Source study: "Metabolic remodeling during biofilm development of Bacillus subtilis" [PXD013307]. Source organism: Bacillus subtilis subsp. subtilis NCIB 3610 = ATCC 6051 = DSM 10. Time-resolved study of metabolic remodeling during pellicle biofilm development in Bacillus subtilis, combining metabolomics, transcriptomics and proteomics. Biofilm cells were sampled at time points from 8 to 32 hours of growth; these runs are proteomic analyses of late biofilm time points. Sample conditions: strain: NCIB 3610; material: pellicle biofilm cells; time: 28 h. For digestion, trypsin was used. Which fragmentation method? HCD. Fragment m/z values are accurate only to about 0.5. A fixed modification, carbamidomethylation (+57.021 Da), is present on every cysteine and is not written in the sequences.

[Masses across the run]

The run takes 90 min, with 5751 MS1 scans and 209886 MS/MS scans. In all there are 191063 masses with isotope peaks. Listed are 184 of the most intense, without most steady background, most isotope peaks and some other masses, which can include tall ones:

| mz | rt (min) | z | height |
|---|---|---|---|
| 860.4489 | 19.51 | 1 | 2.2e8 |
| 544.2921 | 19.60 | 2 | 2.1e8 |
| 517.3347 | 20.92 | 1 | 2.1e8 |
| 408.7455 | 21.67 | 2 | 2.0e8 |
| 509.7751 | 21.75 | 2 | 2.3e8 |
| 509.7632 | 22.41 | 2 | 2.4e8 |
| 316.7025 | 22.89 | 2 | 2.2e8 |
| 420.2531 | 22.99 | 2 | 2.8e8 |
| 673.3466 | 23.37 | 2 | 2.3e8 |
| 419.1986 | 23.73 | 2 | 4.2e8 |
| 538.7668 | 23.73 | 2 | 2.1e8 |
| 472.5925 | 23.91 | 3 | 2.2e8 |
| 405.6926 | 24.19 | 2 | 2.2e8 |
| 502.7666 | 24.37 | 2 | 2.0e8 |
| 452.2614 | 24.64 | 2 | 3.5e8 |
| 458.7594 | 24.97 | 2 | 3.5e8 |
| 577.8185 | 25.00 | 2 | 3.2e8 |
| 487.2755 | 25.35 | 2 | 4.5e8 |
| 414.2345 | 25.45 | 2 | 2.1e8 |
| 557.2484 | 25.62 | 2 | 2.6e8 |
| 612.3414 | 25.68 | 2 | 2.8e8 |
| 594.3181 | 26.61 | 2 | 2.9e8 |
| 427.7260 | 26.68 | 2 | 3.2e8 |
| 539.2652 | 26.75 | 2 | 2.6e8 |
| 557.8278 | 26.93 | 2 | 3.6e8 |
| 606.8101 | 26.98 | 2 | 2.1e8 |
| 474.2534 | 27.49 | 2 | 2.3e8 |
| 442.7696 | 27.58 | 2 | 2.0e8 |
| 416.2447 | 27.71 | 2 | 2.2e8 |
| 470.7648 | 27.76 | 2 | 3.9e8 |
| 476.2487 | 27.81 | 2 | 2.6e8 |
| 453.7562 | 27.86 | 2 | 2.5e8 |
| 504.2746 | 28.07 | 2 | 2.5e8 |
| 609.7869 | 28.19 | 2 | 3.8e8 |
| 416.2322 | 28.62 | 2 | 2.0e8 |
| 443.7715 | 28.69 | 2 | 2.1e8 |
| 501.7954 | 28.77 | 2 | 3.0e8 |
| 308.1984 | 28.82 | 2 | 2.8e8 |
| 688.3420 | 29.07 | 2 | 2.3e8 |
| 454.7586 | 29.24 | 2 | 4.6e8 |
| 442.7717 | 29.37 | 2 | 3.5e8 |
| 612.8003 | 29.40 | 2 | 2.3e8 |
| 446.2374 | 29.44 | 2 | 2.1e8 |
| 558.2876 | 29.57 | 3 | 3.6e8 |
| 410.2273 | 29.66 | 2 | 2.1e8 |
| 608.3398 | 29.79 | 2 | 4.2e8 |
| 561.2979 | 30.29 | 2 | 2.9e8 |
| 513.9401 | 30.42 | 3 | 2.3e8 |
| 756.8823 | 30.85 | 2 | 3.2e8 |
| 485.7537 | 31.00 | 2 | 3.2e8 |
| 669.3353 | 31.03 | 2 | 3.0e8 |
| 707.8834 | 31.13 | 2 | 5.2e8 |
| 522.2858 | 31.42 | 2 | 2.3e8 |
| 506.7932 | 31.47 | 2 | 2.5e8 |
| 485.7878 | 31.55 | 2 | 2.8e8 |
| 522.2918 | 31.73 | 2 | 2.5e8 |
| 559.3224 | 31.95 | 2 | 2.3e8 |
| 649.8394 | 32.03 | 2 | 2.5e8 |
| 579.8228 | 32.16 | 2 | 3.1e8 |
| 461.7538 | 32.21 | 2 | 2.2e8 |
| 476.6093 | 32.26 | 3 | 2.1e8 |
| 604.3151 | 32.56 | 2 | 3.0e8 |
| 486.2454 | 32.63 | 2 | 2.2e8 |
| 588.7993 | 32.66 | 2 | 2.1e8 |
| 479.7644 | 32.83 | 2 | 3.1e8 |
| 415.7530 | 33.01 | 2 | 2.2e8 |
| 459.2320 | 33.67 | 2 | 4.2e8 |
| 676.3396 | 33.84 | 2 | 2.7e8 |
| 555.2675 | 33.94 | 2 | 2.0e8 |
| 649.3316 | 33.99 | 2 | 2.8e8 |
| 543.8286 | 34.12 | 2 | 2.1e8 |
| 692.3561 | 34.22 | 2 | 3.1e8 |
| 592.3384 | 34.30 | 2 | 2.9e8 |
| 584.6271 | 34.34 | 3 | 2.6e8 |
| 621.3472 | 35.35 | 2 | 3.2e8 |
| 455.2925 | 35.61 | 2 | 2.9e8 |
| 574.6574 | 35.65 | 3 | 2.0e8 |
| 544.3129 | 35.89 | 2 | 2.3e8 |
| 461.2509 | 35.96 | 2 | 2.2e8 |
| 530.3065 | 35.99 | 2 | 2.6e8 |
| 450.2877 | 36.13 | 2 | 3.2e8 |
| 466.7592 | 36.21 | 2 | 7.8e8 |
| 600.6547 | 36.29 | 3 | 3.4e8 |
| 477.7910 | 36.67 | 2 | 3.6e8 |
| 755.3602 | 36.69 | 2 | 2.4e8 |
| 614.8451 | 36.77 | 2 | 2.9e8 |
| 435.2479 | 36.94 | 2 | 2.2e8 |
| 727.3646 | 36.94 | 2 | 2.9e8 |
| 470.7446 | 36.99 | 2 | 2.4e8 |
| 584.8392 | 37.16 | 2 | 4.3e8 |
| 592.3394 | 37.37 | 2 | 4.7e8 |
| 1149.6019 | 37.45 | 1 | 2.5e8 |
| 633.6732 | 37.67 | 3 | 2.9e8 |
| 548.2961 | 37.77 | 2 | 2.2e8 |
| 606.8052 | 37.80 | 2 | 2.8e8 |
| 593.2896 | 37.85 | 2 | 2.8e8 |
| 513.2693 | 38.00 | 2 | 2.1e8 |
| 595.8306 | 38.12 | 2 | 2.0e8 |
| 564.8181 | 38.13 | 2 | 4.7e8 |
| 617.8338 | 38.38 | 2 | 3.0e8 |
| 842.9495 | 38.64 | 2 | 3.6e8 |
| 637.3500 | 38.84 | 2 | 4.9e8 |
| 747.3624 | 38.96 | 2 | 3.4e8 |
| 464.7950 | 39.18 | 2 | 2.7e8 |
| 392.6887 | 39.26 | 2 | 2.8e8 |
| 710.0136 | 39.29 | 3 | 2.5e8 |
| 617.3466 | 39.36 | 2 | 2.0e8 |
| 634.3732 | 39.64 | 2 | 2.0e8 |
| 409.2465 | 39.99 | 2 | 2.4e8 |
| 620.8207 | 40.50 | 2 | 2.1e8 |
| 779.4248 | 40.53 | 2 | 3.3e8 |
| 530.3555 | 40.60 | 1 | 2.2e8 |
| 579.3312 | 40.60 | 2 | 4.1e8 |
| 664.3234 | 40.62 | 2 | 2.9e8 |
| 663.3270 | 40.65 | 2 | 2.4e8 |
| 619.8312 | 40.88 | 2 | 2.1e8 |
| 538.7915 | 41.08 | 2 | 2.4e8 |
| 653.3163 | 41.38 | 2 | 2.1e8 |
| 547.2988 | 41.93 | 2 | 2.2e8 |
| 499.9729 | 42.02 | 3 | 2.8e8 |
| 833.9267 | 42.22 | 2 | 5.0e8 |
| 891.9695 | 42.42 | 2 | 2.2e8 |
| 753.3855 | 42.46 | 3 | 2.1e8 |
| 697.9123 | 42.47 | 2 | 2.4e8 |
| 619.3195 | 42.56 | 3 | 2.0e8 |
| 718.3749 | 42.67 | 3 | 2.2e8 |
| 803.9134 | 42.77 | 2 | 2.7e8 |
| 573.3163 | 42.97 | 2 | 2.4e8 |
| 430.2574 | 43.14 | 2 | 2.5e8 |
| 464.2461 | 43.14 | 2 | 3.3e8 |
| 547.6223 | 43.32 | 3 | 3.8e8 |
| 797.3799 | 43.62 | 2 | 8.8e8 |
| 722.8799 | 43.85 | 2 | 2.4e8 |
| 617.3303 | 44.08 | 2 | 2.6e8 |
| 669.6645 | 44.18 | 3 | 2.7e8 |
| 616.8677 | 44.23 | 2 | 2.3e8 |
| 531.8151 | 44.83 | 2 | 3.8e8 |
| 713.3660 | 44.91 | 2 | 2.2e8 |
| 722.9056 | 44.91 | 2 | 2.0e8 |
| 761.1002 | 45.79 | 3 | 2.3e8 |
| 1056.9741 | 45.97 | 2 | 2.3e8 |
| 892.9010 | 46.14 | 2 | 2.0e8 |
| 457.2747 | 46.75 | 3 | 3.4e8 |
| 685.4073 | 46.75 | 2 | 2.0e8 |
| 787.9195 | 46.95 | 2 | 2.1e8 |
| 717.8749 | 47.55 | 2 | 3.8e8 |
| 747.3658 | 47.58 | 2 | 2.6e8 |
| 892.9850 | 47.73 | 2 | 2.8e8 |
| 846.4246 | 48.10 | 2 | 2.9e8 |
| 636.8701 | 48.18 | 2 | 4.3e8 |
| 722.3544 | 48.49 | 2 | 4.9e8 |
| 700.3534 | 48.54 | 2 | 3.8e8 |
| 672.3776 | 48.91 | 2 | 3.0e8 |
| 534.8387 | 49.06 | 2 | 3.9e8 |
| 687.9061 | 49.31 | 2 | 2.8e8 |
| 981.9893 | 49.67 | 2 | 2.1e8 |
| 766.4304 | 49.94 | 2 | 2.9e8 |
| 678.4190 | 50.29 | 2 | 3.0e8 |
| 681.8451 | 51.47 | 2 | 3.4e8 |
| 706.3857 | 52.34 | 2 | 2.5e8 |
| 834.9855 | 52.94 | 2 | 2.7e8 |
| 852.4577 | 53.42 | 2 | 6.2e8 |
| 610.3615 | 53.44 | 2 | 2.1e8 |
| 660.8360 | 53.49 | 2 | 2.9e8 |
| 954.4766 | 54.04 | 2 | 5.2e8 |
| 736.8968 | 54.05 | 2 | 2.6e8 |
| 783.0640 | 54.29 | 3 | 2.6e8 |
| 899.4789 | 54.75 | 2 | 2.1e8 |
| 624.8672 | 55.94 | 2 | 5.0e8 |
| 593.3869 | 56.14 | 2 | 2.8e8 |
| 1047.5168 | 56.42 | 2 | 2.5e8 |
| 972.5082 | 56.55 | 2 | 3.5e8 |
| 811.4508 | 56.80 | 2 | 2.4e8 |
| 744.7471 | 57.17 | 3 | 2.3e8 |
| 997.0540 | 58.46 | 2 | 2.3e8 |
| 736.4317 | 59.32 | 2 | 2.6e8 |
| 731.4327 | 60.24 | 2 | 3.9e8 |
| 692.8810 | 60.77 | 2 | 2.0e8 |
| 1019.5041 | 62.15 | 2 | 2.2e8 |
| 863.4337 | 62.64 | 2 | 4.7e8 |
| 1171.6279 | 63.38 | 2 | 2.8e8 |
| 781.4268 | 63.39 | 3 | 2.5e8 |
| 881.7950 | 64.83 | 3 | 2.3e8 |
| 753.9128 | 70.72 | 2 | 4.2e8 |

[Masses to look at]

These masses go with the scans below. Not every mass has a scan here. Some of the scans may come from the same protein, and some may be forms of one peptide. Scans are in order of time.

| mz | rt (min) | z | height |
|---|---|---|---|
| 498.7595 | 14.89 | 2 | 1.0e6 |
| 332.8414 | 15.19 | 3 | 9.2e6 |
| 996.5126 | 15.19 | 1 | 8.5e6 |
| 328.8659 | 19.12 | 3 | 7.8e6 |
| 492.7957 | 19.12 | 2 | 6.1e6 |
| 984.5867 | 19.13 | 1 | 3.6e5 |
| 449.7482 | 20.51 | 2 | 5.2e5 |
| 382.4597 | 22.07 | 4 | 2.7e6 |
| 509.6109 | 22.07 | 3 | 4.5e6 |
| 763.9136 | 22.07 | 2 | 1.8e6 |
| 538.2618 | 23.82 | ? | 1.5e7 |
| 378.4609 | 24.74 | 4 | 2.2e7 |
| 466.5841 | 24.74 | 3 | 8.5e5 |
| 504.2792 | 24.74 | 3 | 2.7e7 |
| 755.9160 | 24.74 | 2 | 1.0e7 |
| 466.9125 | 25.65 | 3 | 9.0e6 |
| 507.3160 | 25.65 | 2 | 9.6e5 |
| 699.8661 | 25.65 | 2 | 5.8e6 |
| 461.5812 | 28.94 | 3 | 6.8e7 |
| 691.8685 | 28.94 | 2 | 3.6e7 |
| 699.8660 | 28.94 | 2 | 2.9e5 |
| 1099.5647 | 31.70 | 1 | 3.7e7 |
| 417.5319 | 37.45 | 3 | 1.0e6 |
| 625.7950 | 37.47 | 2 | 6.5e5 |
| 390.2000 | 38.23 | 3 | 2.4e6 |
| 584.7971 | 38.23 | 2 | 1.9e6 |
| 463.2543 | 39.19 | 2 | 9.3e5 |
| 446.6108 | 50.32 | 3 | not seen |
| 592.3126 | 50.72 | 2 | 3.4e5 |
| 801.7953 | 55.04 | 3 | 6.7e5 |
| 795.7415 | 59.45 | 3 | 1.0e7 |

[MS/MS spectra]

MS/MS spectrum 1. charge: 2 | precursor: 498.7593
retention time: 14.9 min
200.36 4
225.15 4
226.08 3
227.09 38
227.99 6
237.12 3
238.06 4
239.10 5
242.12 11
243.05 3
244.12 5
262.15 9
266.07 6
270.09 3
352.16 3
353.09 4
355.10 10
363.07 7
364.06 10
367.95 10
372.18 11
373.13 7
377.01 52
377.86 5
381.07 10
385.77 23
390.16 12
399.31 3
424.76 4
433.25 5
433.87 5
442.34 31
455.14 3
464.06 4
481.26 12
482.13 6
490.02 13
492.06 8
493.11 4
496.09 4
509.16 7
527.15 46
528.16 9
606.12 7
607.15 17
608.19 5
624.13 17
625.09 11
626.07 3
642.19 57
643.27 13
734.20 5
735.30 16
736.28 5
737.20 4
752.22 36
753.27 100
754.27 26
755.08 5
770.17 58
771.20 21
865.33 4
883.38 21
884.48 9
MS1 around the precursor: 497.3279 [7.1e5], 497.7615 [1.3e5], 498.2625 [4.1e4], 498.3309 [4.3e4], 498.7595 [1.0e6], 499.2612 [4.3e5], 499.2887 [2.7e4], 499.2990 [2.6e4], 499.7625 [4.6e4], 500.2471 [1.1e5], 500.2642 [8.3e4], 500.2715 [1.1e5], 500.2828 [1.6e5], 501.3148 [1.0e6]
What each peak is:
262.15  y2
390.16  y3
527.15  y4
642.19  y5
770.17  y6
385.77  y6++
883.38  y7
442.34  y7++
227.09  b2
355.10  b3
607.15  b5
735.30  b6
244.12  y2-H2O
372.18  y3-H2O
509.16  y4-H2O
624.13  y5-H2O
753.27  y6-NH3
865.33  y7-H2O
528.16  y4 M+1
608.19  b5 M+1
643.27  y5 M+1
736.28  b6 M+1
754.27  y6-NH3 M+1
771.20  y6 M+1
884.48  y7 M+1
Top hit: IIQDHQDK
How sure: secure
Protein: Homoserine dehydrogenase (hom, P19582)

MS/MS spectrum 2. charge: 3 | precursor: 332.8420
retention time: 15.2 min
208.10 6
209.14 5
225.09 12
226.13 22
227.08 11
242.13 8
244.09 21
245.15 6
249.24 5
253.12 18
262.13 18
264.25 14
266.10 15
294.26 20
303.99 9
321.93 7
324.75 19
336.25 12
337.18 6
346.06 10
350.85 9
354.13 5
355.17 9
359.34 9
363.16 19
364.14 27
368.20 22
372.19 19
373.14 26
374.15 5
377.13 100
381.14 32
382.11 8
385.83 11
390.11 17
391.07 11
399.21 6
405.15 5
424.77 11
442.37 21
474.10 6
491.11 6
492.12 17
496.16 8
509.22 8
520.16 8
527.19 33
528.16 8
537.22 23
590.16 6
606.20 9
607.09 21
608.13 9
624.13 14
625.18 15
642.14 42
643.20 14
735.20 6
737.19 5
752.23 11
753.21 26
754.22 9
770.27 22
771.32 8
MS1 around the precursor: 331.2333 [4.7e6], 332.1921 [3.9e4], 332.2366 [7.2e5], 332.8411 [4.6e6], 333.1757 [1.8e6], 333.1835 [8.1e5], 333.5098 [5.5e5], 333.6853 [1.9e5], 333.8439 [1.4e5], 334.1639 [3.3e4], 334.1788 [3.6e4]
The same neutral mass as scan 1, at another charge and at about the same time. The peaks in common include scan 1's b6, y2, y3, y4, y5, y6, y6++ and y7++.
What each peak is:
262.13  y2
390.11  y3
527.19  y4
264.25  y4++
642.14  y5
770.27  y6
385.83  y6++
442.37  y7++
355.17  b3
735.20  b6
368.20  b6++
244.09  y2-H2O
373.14  y3-NH3
377.13  y6-H2O++ or y6-NH3++
374.15  y3-NH3 M+1
528.16  y4 M+1
643.20  y5 M+1
771.32  y6 M+1
Top hit: IIQDHQDK
How sure: secure
Protein: Homoserine dehydrogenase (hom, P19582)

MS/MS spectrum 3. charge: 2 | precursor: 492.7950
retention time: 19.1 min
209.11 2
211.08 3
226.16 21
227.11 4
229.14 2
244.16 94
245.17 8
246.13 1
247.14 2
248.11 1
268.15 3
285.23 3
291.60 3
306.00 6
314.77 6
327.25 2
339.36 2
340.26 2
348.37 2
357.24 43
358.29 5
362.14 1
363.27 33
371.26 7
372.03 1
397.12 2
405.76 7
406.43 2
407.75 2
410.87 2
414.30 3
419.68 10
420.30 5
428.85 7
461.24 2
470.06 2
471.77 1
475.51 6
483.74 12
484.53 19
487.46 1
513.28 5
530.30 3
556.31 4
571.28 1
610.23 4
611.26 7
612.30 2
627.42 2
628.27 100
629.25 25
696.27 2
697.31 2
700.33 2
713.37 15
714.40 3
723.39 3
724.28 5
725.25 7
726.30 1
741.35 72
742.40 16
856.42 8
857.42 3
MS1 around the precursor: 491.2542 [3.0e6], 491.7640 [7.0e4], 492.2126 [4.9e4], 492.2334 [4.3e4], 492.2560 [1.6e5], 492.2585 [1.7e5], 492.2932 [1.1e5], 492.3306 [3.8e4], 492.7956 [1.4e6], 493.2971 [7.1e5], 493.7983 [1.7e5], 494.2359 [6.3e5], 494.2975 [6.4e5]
What each peak is:
244.16  y2
357.24  y3
700.33  y6
856.42  y7
285.23  b2
414.30  b3
513.28  b4
628.27  b5
741.35  b6
226.16  y2-H2O
340.26  y3-NH3
268.15  b2-NH3
397.12  b3-NH3
610.23  b5-H2O
611.26  b5-NH3
723.39  b6-H2O
724.28  b6-NH3
713.37  a6
419.68  b7++ or y7-H2O++
483.74  precursor-H2O++
358.29  y3 M+1
612.30  b5-NH3 M+1
629.25  b5 M+1
742.40  b6 M+1
857.42  y7 M+1
Top hit: KREVDLPK
How sure: secure
Protein: Homoserine dehydrogenase (hom, P19582)

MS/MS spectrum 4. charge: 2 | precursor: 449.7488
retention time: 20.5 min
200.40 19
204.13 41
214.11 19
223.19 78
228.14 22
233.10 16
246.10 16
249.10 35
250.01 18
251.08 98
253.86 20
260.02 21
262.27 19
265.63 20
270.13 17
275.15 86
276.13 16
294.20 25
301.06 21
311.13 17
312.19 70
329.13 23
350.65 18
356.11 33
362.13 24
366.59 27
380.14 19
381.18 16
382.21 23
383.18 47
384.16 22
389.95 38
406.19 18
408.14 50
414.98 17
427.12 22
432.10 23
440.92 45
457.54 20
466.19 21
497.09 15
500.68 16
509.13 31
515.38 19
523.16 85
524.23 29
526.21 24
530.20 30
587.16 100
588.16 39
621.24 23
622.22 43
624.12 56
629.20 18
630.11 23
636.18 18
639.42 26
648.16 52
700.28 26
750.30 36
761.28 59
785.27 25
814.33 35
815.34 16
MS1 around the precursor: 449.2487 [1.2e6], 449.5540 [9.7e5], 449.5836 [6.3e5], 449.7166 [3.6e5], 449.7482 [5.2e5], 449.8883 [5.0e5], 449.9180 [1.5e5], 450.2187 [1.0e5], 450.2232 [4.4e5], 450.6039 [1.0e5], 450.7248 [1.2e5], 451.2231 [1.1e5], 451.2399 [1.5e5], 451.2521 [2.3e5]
What each peak is: no ion series assigned
Top hit: no reliable match

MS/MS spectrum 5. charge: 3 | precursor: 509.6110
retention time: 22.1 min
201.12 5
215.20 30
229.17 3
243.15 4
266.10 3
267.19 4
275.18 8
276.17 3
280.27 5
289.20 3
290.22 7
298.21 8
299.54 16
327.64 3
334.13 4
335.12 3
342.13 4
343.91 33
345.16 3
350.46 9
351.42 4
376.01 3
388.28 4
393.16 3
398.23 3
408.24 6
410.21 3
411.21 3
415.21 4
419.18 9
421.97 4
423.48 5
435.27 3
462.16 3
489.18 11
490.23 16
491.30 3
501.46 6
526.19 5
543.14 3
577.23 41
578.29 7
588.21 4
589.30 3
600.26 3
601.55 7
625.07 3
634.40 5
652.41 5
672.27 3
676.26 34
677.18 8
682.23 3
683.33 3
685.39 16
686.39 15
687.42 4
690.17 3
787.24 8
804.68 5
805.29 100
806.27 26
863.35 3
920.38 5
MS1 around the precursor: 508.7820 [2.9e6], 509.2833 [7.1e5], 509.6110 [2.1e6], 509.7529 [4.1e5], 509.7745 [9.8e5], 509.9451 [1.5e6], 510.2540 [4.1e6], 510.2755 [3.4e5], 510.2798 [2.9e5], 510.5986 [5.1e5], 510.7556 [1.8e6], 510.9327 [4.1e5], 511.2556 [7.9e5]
What each peak is:
275.18  y2
388.28  y3
489.18  y4
588.21  y5
685.39  y6
398.23  b3
526.19  b4
682.23  b6
Top hit: LM[Oxidation]HQVGCPVTIKK
How sure: probable
Protein: Homoserine dehydrogenase (hom, P19582)

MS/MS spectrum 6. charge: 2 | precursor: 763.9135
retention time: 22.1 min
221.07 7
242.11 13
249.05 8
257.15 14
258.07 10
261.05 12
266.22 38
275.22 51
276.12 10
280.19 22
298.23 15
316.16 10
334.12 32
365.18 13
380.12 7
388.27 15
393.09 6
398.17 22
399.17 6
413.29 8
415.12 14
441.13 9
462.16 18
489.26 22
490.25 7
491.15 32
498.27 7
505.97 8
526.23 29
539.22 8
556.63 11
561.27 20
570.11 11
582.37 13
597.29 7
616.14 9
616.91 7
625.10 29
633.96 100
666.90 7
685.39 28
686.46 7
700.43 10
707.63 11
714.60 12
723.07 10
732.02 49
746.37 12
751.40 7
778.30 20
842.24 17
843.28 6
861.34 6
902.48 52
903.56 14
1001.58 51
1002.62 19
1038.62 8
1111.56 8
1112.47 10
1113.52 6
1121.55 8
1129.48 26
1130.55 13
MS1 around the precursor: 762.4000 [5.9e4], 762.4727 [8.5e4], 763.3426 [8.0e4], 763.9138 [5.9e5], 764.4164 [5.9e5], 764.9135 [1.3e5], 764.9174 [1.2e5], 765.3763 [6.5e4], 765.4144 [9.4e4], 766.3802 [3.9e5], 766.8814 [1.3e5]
Same neutral mass as scan 5, at another charge and at about the same time. Recurring here: that scan's b3, b4, y2, y3, y4 and y6.
What each peak is:
275.22  y2
388.27  y3
489.26  y4
685.39  y6
902.48  y8
1001.58  y9
1129.48  y10
633.96  y11++
707.63  y12++
261.05  b2
398.17  b3
526.23  b4
842.24  b7
257.15  y2-H2O
380.12  b3-H2O
1121.55  b10-H2O
498.27  a4
597.29  a5
399.17  b3 M+1
490.25  y4 M+1
686.46  y6 M+1
843.28  b7 M+1
903.56  y8 M+1
1002.62  y9 M+1
1130.55  y10 M+1
Top hit: LM[Oxidation]HQVGCPVTIKK
How sure: secure
Protein: Homoserine dehydrogenase (hom, P19582)

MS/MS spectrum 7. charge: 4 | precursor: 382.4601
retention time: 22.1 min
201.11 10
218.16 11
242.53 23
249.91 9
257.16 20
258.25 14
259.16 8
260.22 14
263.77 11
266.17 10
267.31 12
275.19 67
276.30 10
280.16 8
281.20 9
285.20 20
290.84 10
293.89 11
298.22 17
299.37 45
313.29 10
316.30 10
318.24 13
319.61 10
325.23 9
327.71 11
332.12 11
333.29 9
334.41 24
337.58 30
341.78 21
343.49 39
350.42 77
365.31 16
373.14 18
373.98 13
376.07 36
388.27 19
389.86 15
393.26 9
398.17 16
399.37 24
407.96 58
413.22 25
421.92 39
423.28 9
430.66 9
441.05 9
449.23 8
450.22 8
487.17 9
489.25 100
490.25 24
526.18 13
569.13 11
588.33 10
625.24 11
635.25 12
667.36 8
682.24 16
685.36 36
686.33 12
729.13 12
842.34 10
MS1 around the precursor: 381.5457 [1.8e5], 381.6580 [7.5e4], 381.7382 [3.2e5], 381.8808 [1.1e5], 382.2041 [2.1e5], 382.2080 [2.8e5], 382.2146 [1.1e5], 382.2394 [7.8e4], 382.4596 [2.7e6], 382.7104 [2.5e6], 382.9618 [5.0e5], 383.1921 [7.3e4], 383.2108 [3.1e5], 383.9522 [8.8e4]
The same neutral mass as scan 5, at another charge and at about the same time. The peaks in common include scan 5's b3, b4, b6, y2, y3, y4, y5 and y6.
What each peak is:
275.19  y2
388.27  y3
489.25  y4
588.33  y5
685.36  y6
343.49  y6++
423.28  y7++
398.17  b3
526.18  b4
263.77  b4++
625.24  b5
313.29  b5++
682.24  b6
341.78  b6++
842.34  b7
421.92  b7++
257.16  y2-H2O
490.25  y4 M+1
686.33  y6 M+1
Top hit: LM[Oxidation]HQVGCPVTIKK
How sure: secure
Protein: Homoserine dehydrogenase (hom, P19582)

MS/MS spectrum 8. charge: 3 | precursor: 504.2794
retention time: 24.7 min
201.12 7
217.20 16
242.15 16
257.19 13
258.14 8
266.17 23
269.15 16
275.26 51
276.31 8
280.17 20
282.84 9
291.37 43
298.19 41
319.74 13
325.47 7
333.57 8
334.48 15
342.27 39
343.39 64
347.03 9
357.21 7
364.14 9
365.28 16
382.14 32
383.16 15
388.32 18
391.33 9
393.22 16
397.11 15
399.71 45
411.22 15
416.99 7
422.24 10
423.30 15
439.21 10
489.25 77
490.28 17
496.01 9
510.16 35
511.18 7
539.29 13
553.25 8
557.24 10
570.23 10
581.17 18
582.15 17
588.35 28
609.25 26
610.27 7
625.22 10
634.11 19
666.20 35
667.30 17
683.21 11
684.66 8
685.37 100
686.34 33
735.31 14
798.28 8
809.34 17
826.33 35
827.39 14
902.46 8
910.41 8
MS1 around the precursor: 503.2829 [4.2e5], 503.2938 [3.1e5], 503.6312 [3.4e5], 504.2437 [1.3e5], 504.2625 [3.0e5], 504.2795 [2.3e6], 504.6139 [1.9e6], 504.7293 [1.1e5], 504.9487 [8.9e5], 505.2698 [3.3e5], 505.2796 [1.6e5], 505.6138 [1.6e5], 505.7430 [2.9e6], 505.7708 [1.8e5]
Relative to scan 5, this peptide measures about 15.99 Da lighter. Recurring here: that scan's y2, y3, y4, y5 and y6. Moved by the same mass: scan 5's b3 to 382.14, b4 to 510.16, b6 to 666.20.
What each peak is:
275.26  y2
388.32  y3
489.25  y4
588.35  y5
685.37  y6
343.39  y6++
423.30  y7++
902.46  y8
634.11  y11++
382.14  b3
510.16  b4
609.25  b5
666.20  b6
333.57  b6++
826.33  b7
364.14  b3-H2O
553.25  b10-H2O++
490.28  y4 M+1
511.18  b4 M+1
610.27  b5 M+1
667.30  b6 M+1
686.34  y6 M+1
827.39  b7 M+1
Top hit: LMHQVGCPVTIKK
How sure: secure
Protein: Homoserine dehydrogenase (hom, P19582)

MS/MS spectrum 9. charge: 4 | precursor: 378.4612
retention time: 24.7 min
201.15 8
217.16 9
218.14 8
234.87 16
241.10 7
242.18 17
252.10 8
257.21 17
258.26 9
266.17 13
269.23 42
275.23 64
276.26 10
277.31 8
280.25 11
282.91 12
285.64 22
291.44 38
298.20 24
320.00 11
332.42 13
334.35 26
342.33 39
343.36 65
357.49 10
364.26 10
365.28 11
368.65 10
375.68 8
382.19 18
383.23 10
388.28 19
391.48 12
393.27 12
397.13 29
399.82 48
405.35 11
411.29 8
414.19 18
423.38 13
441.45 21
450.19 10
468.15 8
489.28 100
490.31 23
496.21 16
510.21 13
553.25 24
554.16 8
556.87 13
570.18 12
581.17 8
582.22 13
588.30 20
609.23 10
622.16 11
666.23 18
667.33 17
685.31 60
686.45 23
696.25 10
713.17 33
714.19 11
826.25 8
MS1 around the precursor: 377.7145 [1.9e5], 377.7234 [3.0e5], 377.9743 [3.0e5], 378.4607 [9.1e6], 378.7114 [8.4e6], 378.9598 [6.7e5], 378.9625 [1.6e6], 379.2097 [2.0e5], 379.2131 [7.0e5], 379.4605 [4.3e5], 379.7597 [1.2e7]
The same neutral mass as scan 8, at another charge and at about the same time. Recurring here: scan 8's b7, y2, y3, y4, y5, y6, y6++ and y7++.
What each peak is:
275.23  y2
388.28  y3
489.28  y4
588.30  y5
685.31  y6
343.36  y6++
423.38  y7++
382.19  b3
510.21  b4
609.23  b5
666.23  b6
826.25  b7
217.16  a2
581.17  a5
490.31  y4 M+1
686.45  y6 M+1
Top hit: LMHQVGCPVTIKK
How sure: secure
Protein: Homoserine dehydrogenase (hom, P19582)

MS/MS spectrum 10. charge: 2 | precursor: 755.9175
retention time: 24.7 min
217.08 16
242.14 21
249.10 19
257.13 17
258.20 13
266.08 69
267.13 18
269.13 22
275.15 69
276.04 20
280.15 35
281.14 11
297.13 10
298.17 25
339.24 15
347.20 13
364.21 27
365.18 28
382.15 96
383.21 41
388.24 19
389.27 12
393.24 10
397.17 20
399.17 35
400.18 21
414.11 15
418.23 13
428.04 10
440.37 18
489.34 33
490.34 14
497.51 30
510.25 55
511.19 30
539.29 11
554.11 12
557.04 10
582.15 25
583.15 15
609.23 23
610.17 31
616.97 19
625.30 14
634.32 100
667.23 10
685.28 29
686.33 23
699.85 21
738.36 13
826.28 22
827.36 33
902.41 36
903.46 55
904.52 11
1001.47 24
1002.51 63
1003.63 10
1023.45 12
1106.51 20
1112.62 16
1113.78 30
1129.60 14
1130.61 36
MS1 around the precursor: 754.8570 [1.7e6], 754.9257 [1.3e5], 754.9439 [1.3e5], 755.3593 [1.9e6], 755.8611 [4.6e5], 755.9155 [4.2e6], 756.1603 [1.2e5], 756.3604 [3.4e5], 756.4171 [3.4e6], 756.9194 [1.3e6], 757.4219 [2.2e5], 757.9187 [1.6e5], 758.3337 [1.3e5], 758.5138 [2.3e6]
The same neutral mass as scan 8, in a different charge state and at about the same time. The peaks in common include scan 8's b5, b7, y2, y3, y4, y6, y8 and y11++.
What each peak is:
275.15  y2
388.24  y3
489.34  y4
685.28  y6
902.41  y8
1001.47  y9
1129.60  y10
634.32  y11++
382.15  b3
510.25  b4
609.23  b5
826.28  b7
257.13  y2-H2O
364.21  b3-H2O
1106.51  b10-NH3
217.08  a2
490.34  y4 M+1
Top hit: LMHQVGCPVTIKK
How sure: secure
Protein: Homoserine dehydrogenase (hom, P19582)

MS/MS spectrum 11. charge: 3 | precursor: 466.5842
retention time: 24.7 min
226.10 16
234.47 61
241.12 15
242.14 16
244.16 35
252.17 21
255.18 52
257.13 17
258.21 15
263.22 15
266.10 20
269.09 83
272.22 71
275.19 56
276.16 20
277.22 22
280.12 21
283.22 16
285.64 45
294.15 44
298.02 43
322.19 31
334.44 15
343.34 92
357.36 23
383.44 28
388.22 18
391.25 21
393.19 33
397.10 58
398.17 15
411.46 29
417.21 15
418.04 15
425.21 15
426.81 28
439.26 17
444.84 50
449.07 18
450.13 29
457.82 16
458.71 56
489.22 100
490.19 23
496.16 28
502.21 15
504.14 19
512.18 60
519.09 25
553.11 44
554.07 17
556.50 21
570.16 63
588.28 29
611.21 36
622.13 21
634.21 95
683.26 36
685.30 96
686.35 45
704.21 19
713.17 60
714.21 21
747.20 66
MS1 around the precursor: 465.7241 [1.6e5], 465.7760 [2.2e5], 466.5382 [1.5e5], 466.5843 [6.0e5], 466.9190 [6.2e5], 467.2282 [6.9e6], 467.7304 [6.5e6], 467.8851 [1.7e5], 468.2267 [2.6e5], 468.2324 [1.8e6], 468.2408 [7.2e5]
Compared with scan 9, the neutral mass is about 113.08 Da lighter. The two peak together, so the shorter may have broken off the longer in the ion source. The peaks in common include that scan's y2, y3, y4, y5, y6 and y6++. Moved by the same mass: that scan's b3 to 269.09 (b2 here), b4 to 397.10 (b3 here), b5 to 496.16 (b4 here), b6 to 553.11 (b5 here), b7 to 713.17 (b6 here).
What each peak is:
275.19  y2
388.22  y3
489.22  y4
588.28  y5
685.30  y6
343.34  y6++
634.21  y11++
269.09  b2
397.10  b3
496.16  b4
553.11  b5
277.22  b5++
713.17  b6
257.13  y2-H2O
398.17  b3 M+1
490.19  y4 M+1
554.07  b5 M+1
686.35  y6 M+1
714.21  b6 M+1
Top hit: MHQVGCPVTIKK
How sure: secure
Protein: Homoserine dehydrogenase (hom, P19582)

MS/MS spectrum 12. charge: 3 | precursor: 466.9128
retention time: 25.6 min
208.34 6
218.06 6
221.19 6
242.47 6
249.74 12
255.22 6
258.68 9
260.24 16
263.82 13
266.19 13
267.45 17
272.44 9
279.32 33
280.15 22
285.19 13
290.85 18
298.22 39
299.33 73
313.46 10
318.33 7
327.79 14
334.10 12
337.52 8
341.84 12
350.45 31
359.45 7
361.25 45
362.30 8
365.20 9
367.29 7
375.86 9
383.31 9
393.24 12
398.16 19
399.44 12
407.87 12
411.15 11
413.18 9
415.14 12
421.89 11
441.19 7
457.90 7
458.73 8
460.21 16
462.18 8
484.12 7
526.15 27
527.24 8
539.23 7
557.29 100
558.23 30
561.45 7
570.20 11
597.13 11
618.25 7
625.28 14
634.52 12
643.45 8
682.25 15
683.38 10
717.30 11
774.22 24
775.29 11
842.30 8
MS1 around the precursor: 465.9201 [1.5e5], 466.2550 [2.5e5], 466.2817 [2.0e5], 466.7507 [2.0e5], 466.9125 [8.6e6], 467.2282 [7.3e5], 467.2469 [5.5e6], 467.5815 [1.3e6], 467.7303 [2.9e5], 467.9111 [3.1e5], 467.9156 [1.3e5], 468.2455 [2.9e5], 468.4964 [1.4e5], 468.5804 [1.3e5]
Against scan 5, this peptide measures about 128.09 Da lighter. The peaks in common include scan 5's b3, b4 and b6. Moved by the same mass: that scan's y3 to 260.24 (y2 here), y4 to 361.25 (y3 here), y5 to 460.21 (y4 here), y6 to 557.29 (y5 here).
What each peak is:
260.24  y2
361.25  y3
460.21  y4
557.29  y5
279.32  y5++
717.30  y6
643.45  y11++
398.16  b3
526.15  b4
263.82  b4++
625.28  b5
682.25  b6
341.84  b6++
842.30  b7
421.89  b7++
539.23  y5-H2O
570.20  b10++ or y10++
362.30  y3 M+1
527.24  b4 M+1
558.23  y5 M+1
Top hit: LM[Oxidation]HQVGCPVTIK
How sure: secure
Protein: Homoserine dehydrogenase (hom, P19582)

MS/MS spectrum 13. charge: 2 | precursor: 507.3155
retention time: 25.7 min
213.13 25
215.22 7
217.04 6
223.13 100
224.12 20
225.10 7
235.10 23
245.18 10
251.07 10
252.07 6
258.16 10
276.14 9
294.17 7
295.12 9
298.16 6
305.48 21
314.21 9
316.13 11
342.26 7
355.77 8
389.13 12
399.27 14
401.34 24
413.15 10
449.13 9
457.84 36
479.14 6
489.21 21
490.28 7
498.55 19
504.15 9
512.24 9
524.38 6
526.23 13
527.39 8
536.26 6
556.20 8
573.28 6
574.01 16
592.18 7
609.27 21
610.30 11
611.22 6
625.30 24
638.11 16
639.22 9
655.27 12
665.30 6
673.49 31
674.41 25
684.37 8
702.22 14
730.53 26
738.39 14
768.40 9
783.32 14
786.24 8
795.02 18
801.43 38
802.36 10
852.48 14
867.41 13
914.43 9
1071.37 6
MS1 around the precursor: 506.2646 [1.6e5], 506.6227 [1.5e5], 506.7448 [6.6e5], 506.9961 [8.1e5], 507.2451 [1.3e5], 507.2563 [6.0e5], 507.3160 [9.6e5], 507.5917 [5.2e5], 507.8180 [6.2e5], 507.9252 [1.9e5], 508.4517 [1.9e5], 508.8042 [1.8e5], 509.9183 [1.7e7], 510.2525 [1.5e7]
What each peak is:
276.14  y2
389.13  y3
504.15  y4
702.22  y5
801.43  y6
401.34  y6++
914.43  y7
457.84  y7++
213.13  b2
625.30  b5
738.39  b6
867.41  b7
294.17  b3-H2O
802.36  y6 M+1
Top hit: VLVK[Butyryl]DLEK
How sure: favoured
Protein: Homoserine dehydrogenase (hom, P19582), if the peptide is right

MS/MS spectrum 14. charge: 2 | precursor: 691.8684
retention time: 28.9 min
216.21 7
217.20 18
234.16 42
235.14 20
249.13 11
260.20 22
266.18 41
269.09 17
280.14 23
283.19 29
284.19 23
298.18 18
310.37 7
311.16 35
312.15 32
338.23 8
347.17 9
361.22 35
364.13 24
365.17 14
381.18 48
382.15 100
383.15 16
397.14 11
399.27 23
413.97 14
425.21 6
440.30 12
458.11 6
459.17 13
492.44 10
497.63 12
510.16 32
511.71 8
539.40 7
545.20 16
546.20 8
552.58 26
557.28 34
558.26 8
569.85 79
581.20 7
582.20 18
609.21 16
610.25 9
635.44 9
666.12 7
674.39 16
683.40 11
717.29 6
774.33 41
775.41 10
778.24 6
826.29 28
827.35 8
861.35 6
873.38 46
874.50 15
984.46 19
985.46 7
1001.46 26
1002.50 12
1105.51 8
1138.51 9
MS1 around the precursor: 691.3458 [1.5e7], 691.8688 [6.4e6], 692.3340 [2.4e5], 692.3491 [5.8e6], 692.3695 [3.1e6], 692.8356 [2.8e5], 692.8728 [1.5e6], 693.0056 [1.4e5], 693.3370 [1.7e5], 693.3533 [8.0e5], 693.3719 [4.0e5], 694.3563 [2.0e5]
Relative to scan 12, this peptide measures about 15.99 Da lighter. Shared peaks include scan 12's y2, y3, y5 and y6. Shifted by that mass: that scan's b3 to 382.15, b4 to 510.16, b5 to 609.21, b6 to 666.12, b7 to 826.29.
What each peak is:
260.20  y2
361.22  y3
557.28  y5
717.29  y6
774.33  y7
873.38  y8
1001.46  y9
1138.51  y10
569.85  y10++
635.44  y11++
382.15  b3
510.16  b4
609.21  b5
666.12  b6
826.29  b7
511.71  b9++
539.40  y5-H2O
984.46  y9-NH3
364.13  b3-H2O
1105.51  b10-H2O
217.20  a2
581.20  a5
383.15  b3 M+1
558.26  y5 M+1
775.41  y7 M+1
827.35  b7 M+1
874.50  y8 M+1
985.46  y9-NH3 M+1
1002.50  y9 M+1
Top hit: LMHQVGCPVTIK
How sure: secure
Protein: Homoserine dehydrogenase (hom, P19582)

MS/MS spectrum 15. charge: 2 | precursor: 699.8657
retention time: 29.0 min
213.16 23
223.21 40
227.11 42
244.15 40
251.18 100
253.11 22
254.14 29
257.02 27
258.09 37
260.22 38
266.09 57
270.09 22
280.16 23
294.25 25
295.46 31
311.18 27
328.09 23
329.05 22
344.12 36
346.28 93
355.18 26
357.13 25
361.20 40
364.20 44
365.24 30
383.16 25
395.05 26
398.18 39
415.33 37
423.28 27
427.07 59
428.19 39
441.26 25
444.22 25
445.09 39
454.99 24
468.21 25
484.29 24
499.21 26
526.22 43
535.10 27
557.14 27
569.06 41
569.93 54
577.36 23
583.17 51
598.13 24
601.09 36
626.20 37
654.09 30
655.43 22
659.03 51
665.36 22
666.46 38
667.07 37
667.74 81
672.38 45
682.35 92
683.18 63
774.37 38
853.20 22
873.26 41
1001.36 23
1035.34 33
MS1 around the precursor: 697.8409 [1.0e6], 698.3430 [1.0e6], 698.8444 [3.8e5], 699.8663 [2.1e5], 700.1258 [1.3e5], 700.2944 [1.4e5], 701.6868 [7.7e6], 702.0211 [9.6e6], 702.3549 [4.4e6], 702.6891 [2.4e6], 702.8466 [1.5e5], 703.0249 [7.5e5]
The same neutral mass as scan 12, in a different charge state, but 3 min later. Recurring here: scan 12's b3, b4, b6, y2 and y3.
What each peak is:
260.22  y2
361.20  y3
774.37  y7
569.93  y10++
398.18  b3
526.22  b4
682.35  b6
665.36  b6-NH3
Top hit: LM[Oxidation]HQVGCPVTIK
How sure: secure
Protein: Homoserine dehydrogenase (hom, P19582)

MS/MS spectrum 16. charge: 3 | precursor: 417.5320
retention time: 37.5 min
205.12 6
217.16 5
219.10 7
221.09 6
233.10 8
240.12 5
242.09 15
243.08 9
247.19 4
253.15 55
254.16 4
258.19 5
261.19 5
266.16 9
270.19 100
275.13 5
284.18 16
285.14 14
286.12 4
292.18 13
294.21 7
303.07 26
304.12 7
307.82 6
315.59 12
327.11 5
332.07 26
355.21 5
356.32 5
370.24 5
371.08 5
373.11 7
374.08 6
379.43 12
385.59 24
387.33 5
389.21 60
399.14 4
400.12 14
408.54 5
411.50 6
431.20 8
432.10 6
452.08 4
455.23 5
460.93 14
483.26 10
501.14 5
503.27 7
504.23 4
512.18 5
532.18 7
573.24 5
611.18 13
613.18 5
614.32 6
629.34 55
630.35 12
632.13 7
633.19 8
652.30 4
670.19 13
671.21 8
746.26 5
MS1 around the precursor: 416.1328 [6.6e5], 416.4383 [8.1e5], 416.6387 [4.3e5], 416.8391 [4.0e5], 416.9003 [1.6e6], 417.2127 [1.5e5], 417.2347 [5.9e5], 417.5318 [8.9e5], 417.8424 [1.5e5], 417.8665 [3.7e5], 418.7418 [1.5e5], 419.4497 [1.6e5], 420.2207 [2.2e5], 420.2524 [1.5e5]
What each peak is:
389.21  y3
633.19  y5
746.26  y6
258.19  y2-H2O
Top hit: M[Oxidation]EVELEDIEK
How sure: probable
Protein: PD-(D/E)XK nuclease-like domain-containing protein (J5227_02825, A0A8I1WEF7)

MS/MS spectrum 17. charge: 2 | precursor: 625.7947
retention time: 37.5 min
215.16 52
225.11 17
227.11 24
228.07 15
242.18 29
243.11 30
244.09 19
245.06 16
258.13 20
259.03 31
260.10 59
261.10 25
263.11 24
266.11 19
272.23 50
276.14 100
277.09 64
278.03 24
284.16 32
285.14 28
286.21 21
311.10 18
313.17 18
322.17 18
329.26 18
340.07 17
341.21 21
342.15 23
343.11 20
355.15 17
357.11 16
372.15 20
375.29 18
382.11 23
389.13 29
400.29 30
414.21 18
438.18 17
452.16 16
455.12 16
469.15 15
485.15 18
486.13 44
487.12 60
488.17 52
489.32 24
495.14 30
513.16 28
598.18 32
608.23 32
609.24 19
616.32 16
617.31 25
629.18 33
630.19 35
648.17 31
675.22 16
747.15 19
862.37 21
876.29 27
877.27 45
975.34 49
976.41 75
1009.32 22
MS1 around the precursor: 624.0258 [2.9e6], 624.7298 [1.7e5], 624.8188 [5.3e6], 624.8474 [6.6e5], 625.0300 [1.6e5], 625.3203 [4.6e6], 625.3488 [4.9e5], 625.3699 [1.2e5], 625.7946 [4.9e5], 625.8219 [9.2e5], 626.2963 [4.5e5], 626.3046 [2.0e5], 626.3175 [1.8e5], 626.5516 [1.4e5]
What each peak is:
276.14  y2
389.13  y3
438.18  y7++
747.15  b6
862.37  b7
975.34  b8
258.13  y2-H2O
372.15  y3-NH3
259.03  b2-H2O
487.12  b4-H2O
Top hit: M[Oxidation]EVELEDIEK
How sure: probable
Protein: PD-(D/E)XK nuclease-like domain-containing protein (J5227_02825, A0A8I1WEF7)

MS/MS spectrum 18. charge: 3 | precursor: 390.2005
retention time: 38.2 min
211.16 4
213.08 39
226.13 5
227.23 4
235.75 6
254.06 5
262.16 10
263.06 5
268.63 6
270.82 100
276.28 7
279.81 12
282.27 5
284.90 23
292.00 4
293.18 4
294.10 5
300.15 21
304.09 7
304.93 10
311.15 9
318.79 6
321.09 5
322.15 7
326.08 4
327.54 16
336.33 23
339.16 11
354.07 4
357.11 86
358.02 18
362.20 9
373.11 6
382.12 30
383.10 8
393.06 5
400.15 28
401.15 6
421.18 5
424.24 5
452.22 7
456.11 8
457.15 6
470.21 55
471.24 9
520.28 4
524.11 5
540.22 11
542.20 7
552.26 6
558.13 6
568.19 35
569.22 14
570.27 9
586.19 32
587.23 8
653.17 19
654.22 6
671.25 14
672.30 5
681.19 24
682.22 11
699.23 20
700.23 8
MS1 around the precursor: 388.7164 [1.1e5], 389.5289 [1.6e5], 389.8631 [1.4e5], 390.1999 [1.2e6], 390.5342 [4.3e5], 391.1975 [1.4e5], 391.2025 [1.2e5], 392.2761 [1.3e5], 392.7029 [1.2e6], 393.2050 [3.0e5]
What each peak is:
213.08  y2
300.15  y3
357.11  y4
470.21  y5
235.75  y5++
520.28  y9++
400.15  b3
586.19  b4
699.23  b5
382.12  b3-H2O
568.19  b4-H2O
358.02  y4 M+1
401.15  b3 M+1
471.24  y5 M+1
587.23  b4 M+1
700.23  b5 M+1
Top hit: ENRWILGSGH
How sure: secure
Protein: Putative exported peptide YydF (yydF, Q45596)

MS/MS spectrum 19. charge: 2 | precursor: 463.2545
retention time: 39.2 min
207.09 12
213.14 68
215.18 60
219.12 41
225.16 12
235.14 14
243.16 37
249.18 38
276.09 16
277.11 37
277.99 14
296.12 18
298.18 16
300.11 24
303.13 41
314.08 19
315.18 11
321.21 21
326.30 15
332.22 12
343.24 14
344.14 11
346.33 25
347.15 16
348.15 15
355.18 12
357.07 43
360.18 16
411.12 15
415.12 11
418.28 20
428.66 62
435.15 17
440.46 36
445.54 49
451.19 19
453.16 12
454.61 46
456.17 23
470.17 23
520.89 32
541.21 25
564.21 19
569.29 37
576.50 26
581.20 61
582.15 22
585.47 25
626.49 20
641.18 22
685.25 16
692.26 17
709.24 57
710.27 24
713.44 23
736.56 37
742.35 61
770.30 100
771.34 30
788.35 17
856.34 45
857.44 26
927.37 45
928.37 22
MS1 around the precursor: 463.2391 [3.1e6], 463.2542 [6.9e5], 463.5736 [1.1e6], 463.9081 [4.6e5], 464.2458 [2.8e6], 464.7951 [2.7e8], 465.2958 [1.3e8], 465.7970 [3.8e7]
Compared with scan 18, this peptide measures about 243.09 Da lighter. Shared peaks include that scan's y2, y3, y4 and y5. Shifted by that mass: scan 18's b4 to 343.24 (b2 here), b5 to 456.17 (b3 here).
What each peak is:
213.14  y2
300.11  y3
357.07  y4
470.17  y5
343.24  b2
456.17  b3
569.29  b4
626.49  b5
713.44  b6
770.30  b7
454.61  precursor-H2O++
771.34  b7 M+1
Top hit: RWILGSGH
How sure: secure
Protein: Putative exported peptide YydF (yydF, Q45596)

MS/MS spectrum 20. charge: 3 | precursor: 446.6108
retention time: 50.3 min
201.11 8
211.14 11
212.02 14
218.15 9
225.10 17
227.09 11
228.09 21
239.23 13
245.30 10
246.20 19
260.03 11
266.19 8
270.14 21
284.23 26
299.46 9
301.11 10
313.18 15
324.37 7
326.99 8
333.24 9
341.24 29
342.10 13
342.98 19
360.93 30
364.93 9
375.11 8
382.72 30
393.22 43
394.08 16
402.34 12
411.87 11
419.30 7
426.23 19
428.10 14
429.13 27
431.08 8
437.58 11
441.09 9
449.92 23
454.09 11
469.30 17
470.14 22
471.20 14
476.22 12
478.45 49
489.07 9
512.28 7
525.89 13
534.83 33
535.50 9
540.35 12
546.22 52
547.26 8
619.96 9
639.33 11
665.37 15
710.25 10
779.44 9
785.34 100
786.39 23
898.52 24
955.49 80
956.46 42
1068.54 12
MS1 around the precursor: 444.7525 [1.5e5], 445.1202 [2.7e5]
What each peak is: no ion series assigned
Top hit: unassigned

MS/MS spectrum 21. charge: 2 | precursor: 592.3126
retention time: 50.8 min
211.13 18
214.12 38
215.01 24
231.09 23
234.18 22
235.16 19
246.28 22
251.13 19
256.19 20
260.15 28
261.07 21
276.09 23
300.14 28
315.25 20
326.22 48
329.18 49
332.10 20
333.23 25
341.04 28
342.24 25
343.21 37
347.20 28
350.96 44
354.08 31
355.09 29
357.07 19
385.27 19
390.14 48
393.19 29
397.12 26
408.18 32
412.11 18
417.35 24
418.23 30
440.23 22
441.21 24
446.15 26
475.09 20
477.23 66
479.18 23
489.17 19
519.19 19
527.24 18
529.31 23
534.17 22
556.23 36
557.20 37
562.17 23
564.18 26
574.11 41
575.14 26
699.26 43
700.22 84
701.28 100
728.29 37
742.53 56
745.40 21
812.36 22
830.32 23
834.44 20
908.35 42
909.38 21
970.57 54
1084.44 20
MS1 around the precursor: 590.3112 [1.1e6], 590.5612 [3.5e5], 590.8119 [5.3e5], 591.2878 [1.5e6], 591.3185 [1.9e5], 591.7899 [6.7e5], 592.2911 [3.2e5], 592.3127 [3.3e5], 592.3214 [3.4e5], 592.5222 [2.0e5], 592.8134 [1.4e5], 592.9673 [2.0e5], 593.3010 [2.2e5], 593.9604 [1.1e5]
What each peak is:
246.28  y2
393.19  y3
556.23  y4
742.53  y5
970.57  y7
1084.44  y8
214.12  b2
329.18  b3
Top hit: VNDLWYFVK
How sure: secure
Protein: Putative exported peptide YydF (yydF, Q45596)

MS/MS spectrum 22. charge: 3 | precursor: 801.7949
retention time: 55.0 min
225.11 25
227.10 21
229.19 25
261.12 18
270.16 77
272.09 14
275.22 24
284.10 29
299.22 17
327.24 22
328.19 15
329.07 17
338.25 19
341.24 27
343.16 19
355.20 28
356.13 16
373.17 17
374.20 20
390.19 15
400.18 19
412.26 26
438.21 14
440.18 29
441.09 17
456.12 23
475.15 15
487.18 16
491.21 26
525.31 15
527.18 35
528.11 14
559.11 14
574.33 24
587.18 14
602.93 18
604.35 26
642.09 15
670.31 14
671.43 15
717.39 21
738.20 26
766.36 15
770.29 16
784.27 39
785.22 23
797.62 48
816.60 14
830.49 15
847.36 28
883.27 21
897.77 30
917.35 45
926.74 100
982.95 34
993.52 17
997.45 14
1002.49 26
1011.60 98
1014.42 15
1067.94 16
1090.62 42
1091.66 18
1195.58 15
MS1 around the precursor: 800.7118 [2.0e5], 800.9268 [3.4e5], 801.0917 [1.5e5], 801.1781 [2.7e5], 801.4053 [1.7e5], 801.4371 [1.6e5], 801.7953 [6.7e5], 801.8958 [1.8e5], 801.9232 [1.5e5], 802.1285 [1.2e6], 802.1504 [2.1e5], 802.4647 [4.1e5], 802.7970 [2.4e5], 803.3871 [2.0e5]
Against scan 2, the neutral mass is about 1406.86 Da heavier. The peaks in common include scan 2's y3, y4, y5 and y6.
What each peak is:
390.19  y3
527.18  y4
642.09  y5
770.29  y6
883.27  y7
797.62  y14++
847.36  y15++
897.77  y16++
982.95  y18++
1067.94  y20++
270.16  b3
440.18  b5
373.17  y3-NH3
528.11  y4 M+1
Top hit: VGLLGLGTVGSGVVK[Butyryl]IIQDHQDK
How sure: favoured
Protein: Homoserine dehydrogenase (hom, P19582), if the peptide is right

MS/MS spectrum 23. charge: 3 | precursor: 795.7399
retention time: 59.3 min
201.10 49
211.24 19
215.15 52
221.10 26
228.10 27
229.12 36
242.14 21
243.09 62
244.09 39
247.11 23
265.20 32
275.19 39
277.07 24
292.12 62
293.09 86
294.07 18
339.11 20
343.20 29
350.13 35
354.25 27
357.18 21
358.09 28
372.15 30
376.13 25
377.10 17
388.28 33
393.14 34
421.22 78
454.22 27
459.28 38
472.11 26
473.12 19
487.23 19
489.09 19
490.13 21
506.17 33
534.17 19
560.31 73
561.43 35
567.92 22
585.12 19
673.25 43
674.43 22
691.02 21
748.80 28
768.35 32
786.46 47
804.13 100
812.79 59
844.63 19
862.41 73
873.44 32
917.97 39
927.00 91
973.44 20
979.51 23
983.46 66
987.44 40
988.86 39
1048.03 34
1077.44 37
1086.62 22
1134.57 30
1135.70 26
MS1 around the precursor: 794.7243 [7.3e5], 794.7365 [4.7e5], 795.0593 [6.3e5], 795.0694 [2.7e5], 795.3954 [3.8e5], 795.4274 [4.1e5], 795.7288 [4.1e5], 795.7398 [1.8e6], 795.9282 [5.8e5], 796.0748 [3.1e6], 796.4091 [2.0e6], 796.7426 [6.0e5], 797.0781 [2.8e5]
What each peak is:
812.79  y15++
862.41  y16++
372.15  b3
487.23  y5-H2O
354.25  b3-H2O
Top hit: NEKYQVPEFDSSTIKNISSAK
How sure: outside chance
Protein: Levansucrase (sacB, P05655), if the peptide is right

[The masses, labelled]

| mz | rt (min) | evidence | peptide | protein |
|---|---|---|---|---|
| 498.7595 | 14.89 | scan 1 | IIQDHQDK | hom |
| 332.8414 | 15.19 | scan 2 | IIQDHQDK | hom |
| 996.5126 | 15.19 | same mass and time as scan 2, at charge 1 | IIQDHQDK | hom |
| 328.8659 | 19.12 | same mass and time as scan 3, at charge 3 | KREVDLPK | hom |
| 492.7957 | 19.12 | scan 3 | KREVDLPK | hom |
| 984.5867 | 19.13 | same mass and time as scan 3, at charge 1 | KREVDLPK | hom |
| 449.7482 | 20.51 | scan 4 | unknown | - |
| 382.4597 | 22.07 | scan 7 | LM[Oxidation]HQVGCPVTIKK | hom |
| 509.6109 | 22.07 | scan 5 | LM[Oxidation]HQVGCPVTIKK | hom |
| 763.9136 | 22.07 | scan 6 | LM[Oxidation]HQVGCPVTIKK | hom |
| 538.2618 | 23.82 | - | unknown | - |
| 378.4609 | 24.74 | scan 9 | LMHQVGCPVTIKK | hom |
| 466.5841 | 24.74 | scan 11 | MHQVGCPVTIKK | hom |
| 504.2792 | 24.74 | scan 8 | LMHQVGCPVTIKK | hom |
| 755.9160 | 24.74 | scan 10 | LMHQVGCPVTIKK | hom |
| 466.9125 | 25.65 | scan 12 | LM[Oxidation]HQVGCPVTIK | hom |
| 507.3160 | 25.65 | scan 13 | VLVK[Butyryl]DLEK (uncertain) | hom, if the peptide is right |
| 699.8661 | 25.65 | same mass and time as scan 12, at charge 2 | LM[Oxidation]HQVGCPVTIK | hom |
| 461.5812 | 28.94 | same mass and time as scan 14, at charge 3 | LMHQVGCPVTIK | hom |
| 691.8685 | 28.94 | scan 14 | LMHQVGCPVTIK | hom |
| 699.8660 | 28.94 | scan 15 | LM[Oxidation]HQVGCPVTIK | hom |
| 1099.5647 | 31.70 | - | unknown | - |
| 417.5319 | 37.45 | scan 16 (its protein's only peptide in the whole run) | M[Oxidation]EVELEDIEK | PD-(D/E)XK nuclease-like domain-containing protein (A0A8I1WEF7) (rests on one peptide) |
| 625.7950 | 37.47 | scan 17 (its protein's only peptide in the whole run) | M[Oxidation]EVELEDIEK | PD-(D/E)XK nuclease-like domain-containing protein (A0A8I1WEF7) (rests on one peptide) |
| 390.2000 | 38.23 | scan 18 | ENRWILGSGH | yydF |
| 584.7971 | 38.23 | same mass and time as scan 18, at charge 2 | ENRWILGSGH | yydF |
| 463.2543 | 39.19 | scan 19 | RWILGSGH | yydF |
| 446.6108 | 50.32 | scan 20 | unknown | - |
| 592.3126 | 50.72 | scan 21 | VNDLWYFVK | yydF |
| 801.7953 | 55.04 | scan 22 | VGLLGLGTVGSGVVK[Butyryl]IIQDHQDK (uncertain) | hom, if the peptide is right |
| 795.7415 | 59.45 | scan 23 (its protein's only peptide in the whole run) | NEKYQVPEFDSSTIKNISSAK (only a guess) | sacB, if the peptide is right (rests on one peptide) |

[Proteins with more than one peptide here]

- Scans 1, 2, 3, 5, 6, 7, 8, 9, 10, 11, 12, 14 and 15: 5 peptides of Homoserine dehydrogenase (hom, P19582). These scans cover residues 21-41 and 50-57 of its 433 residues. Scans 13 and 22 may belong here too.
- Scans 18, 19 and 21: 3 peptides of Putative exported peptide YydF (yydF, Q45596). These scans cover residues 29-37 and 40-49 of its 49 residues.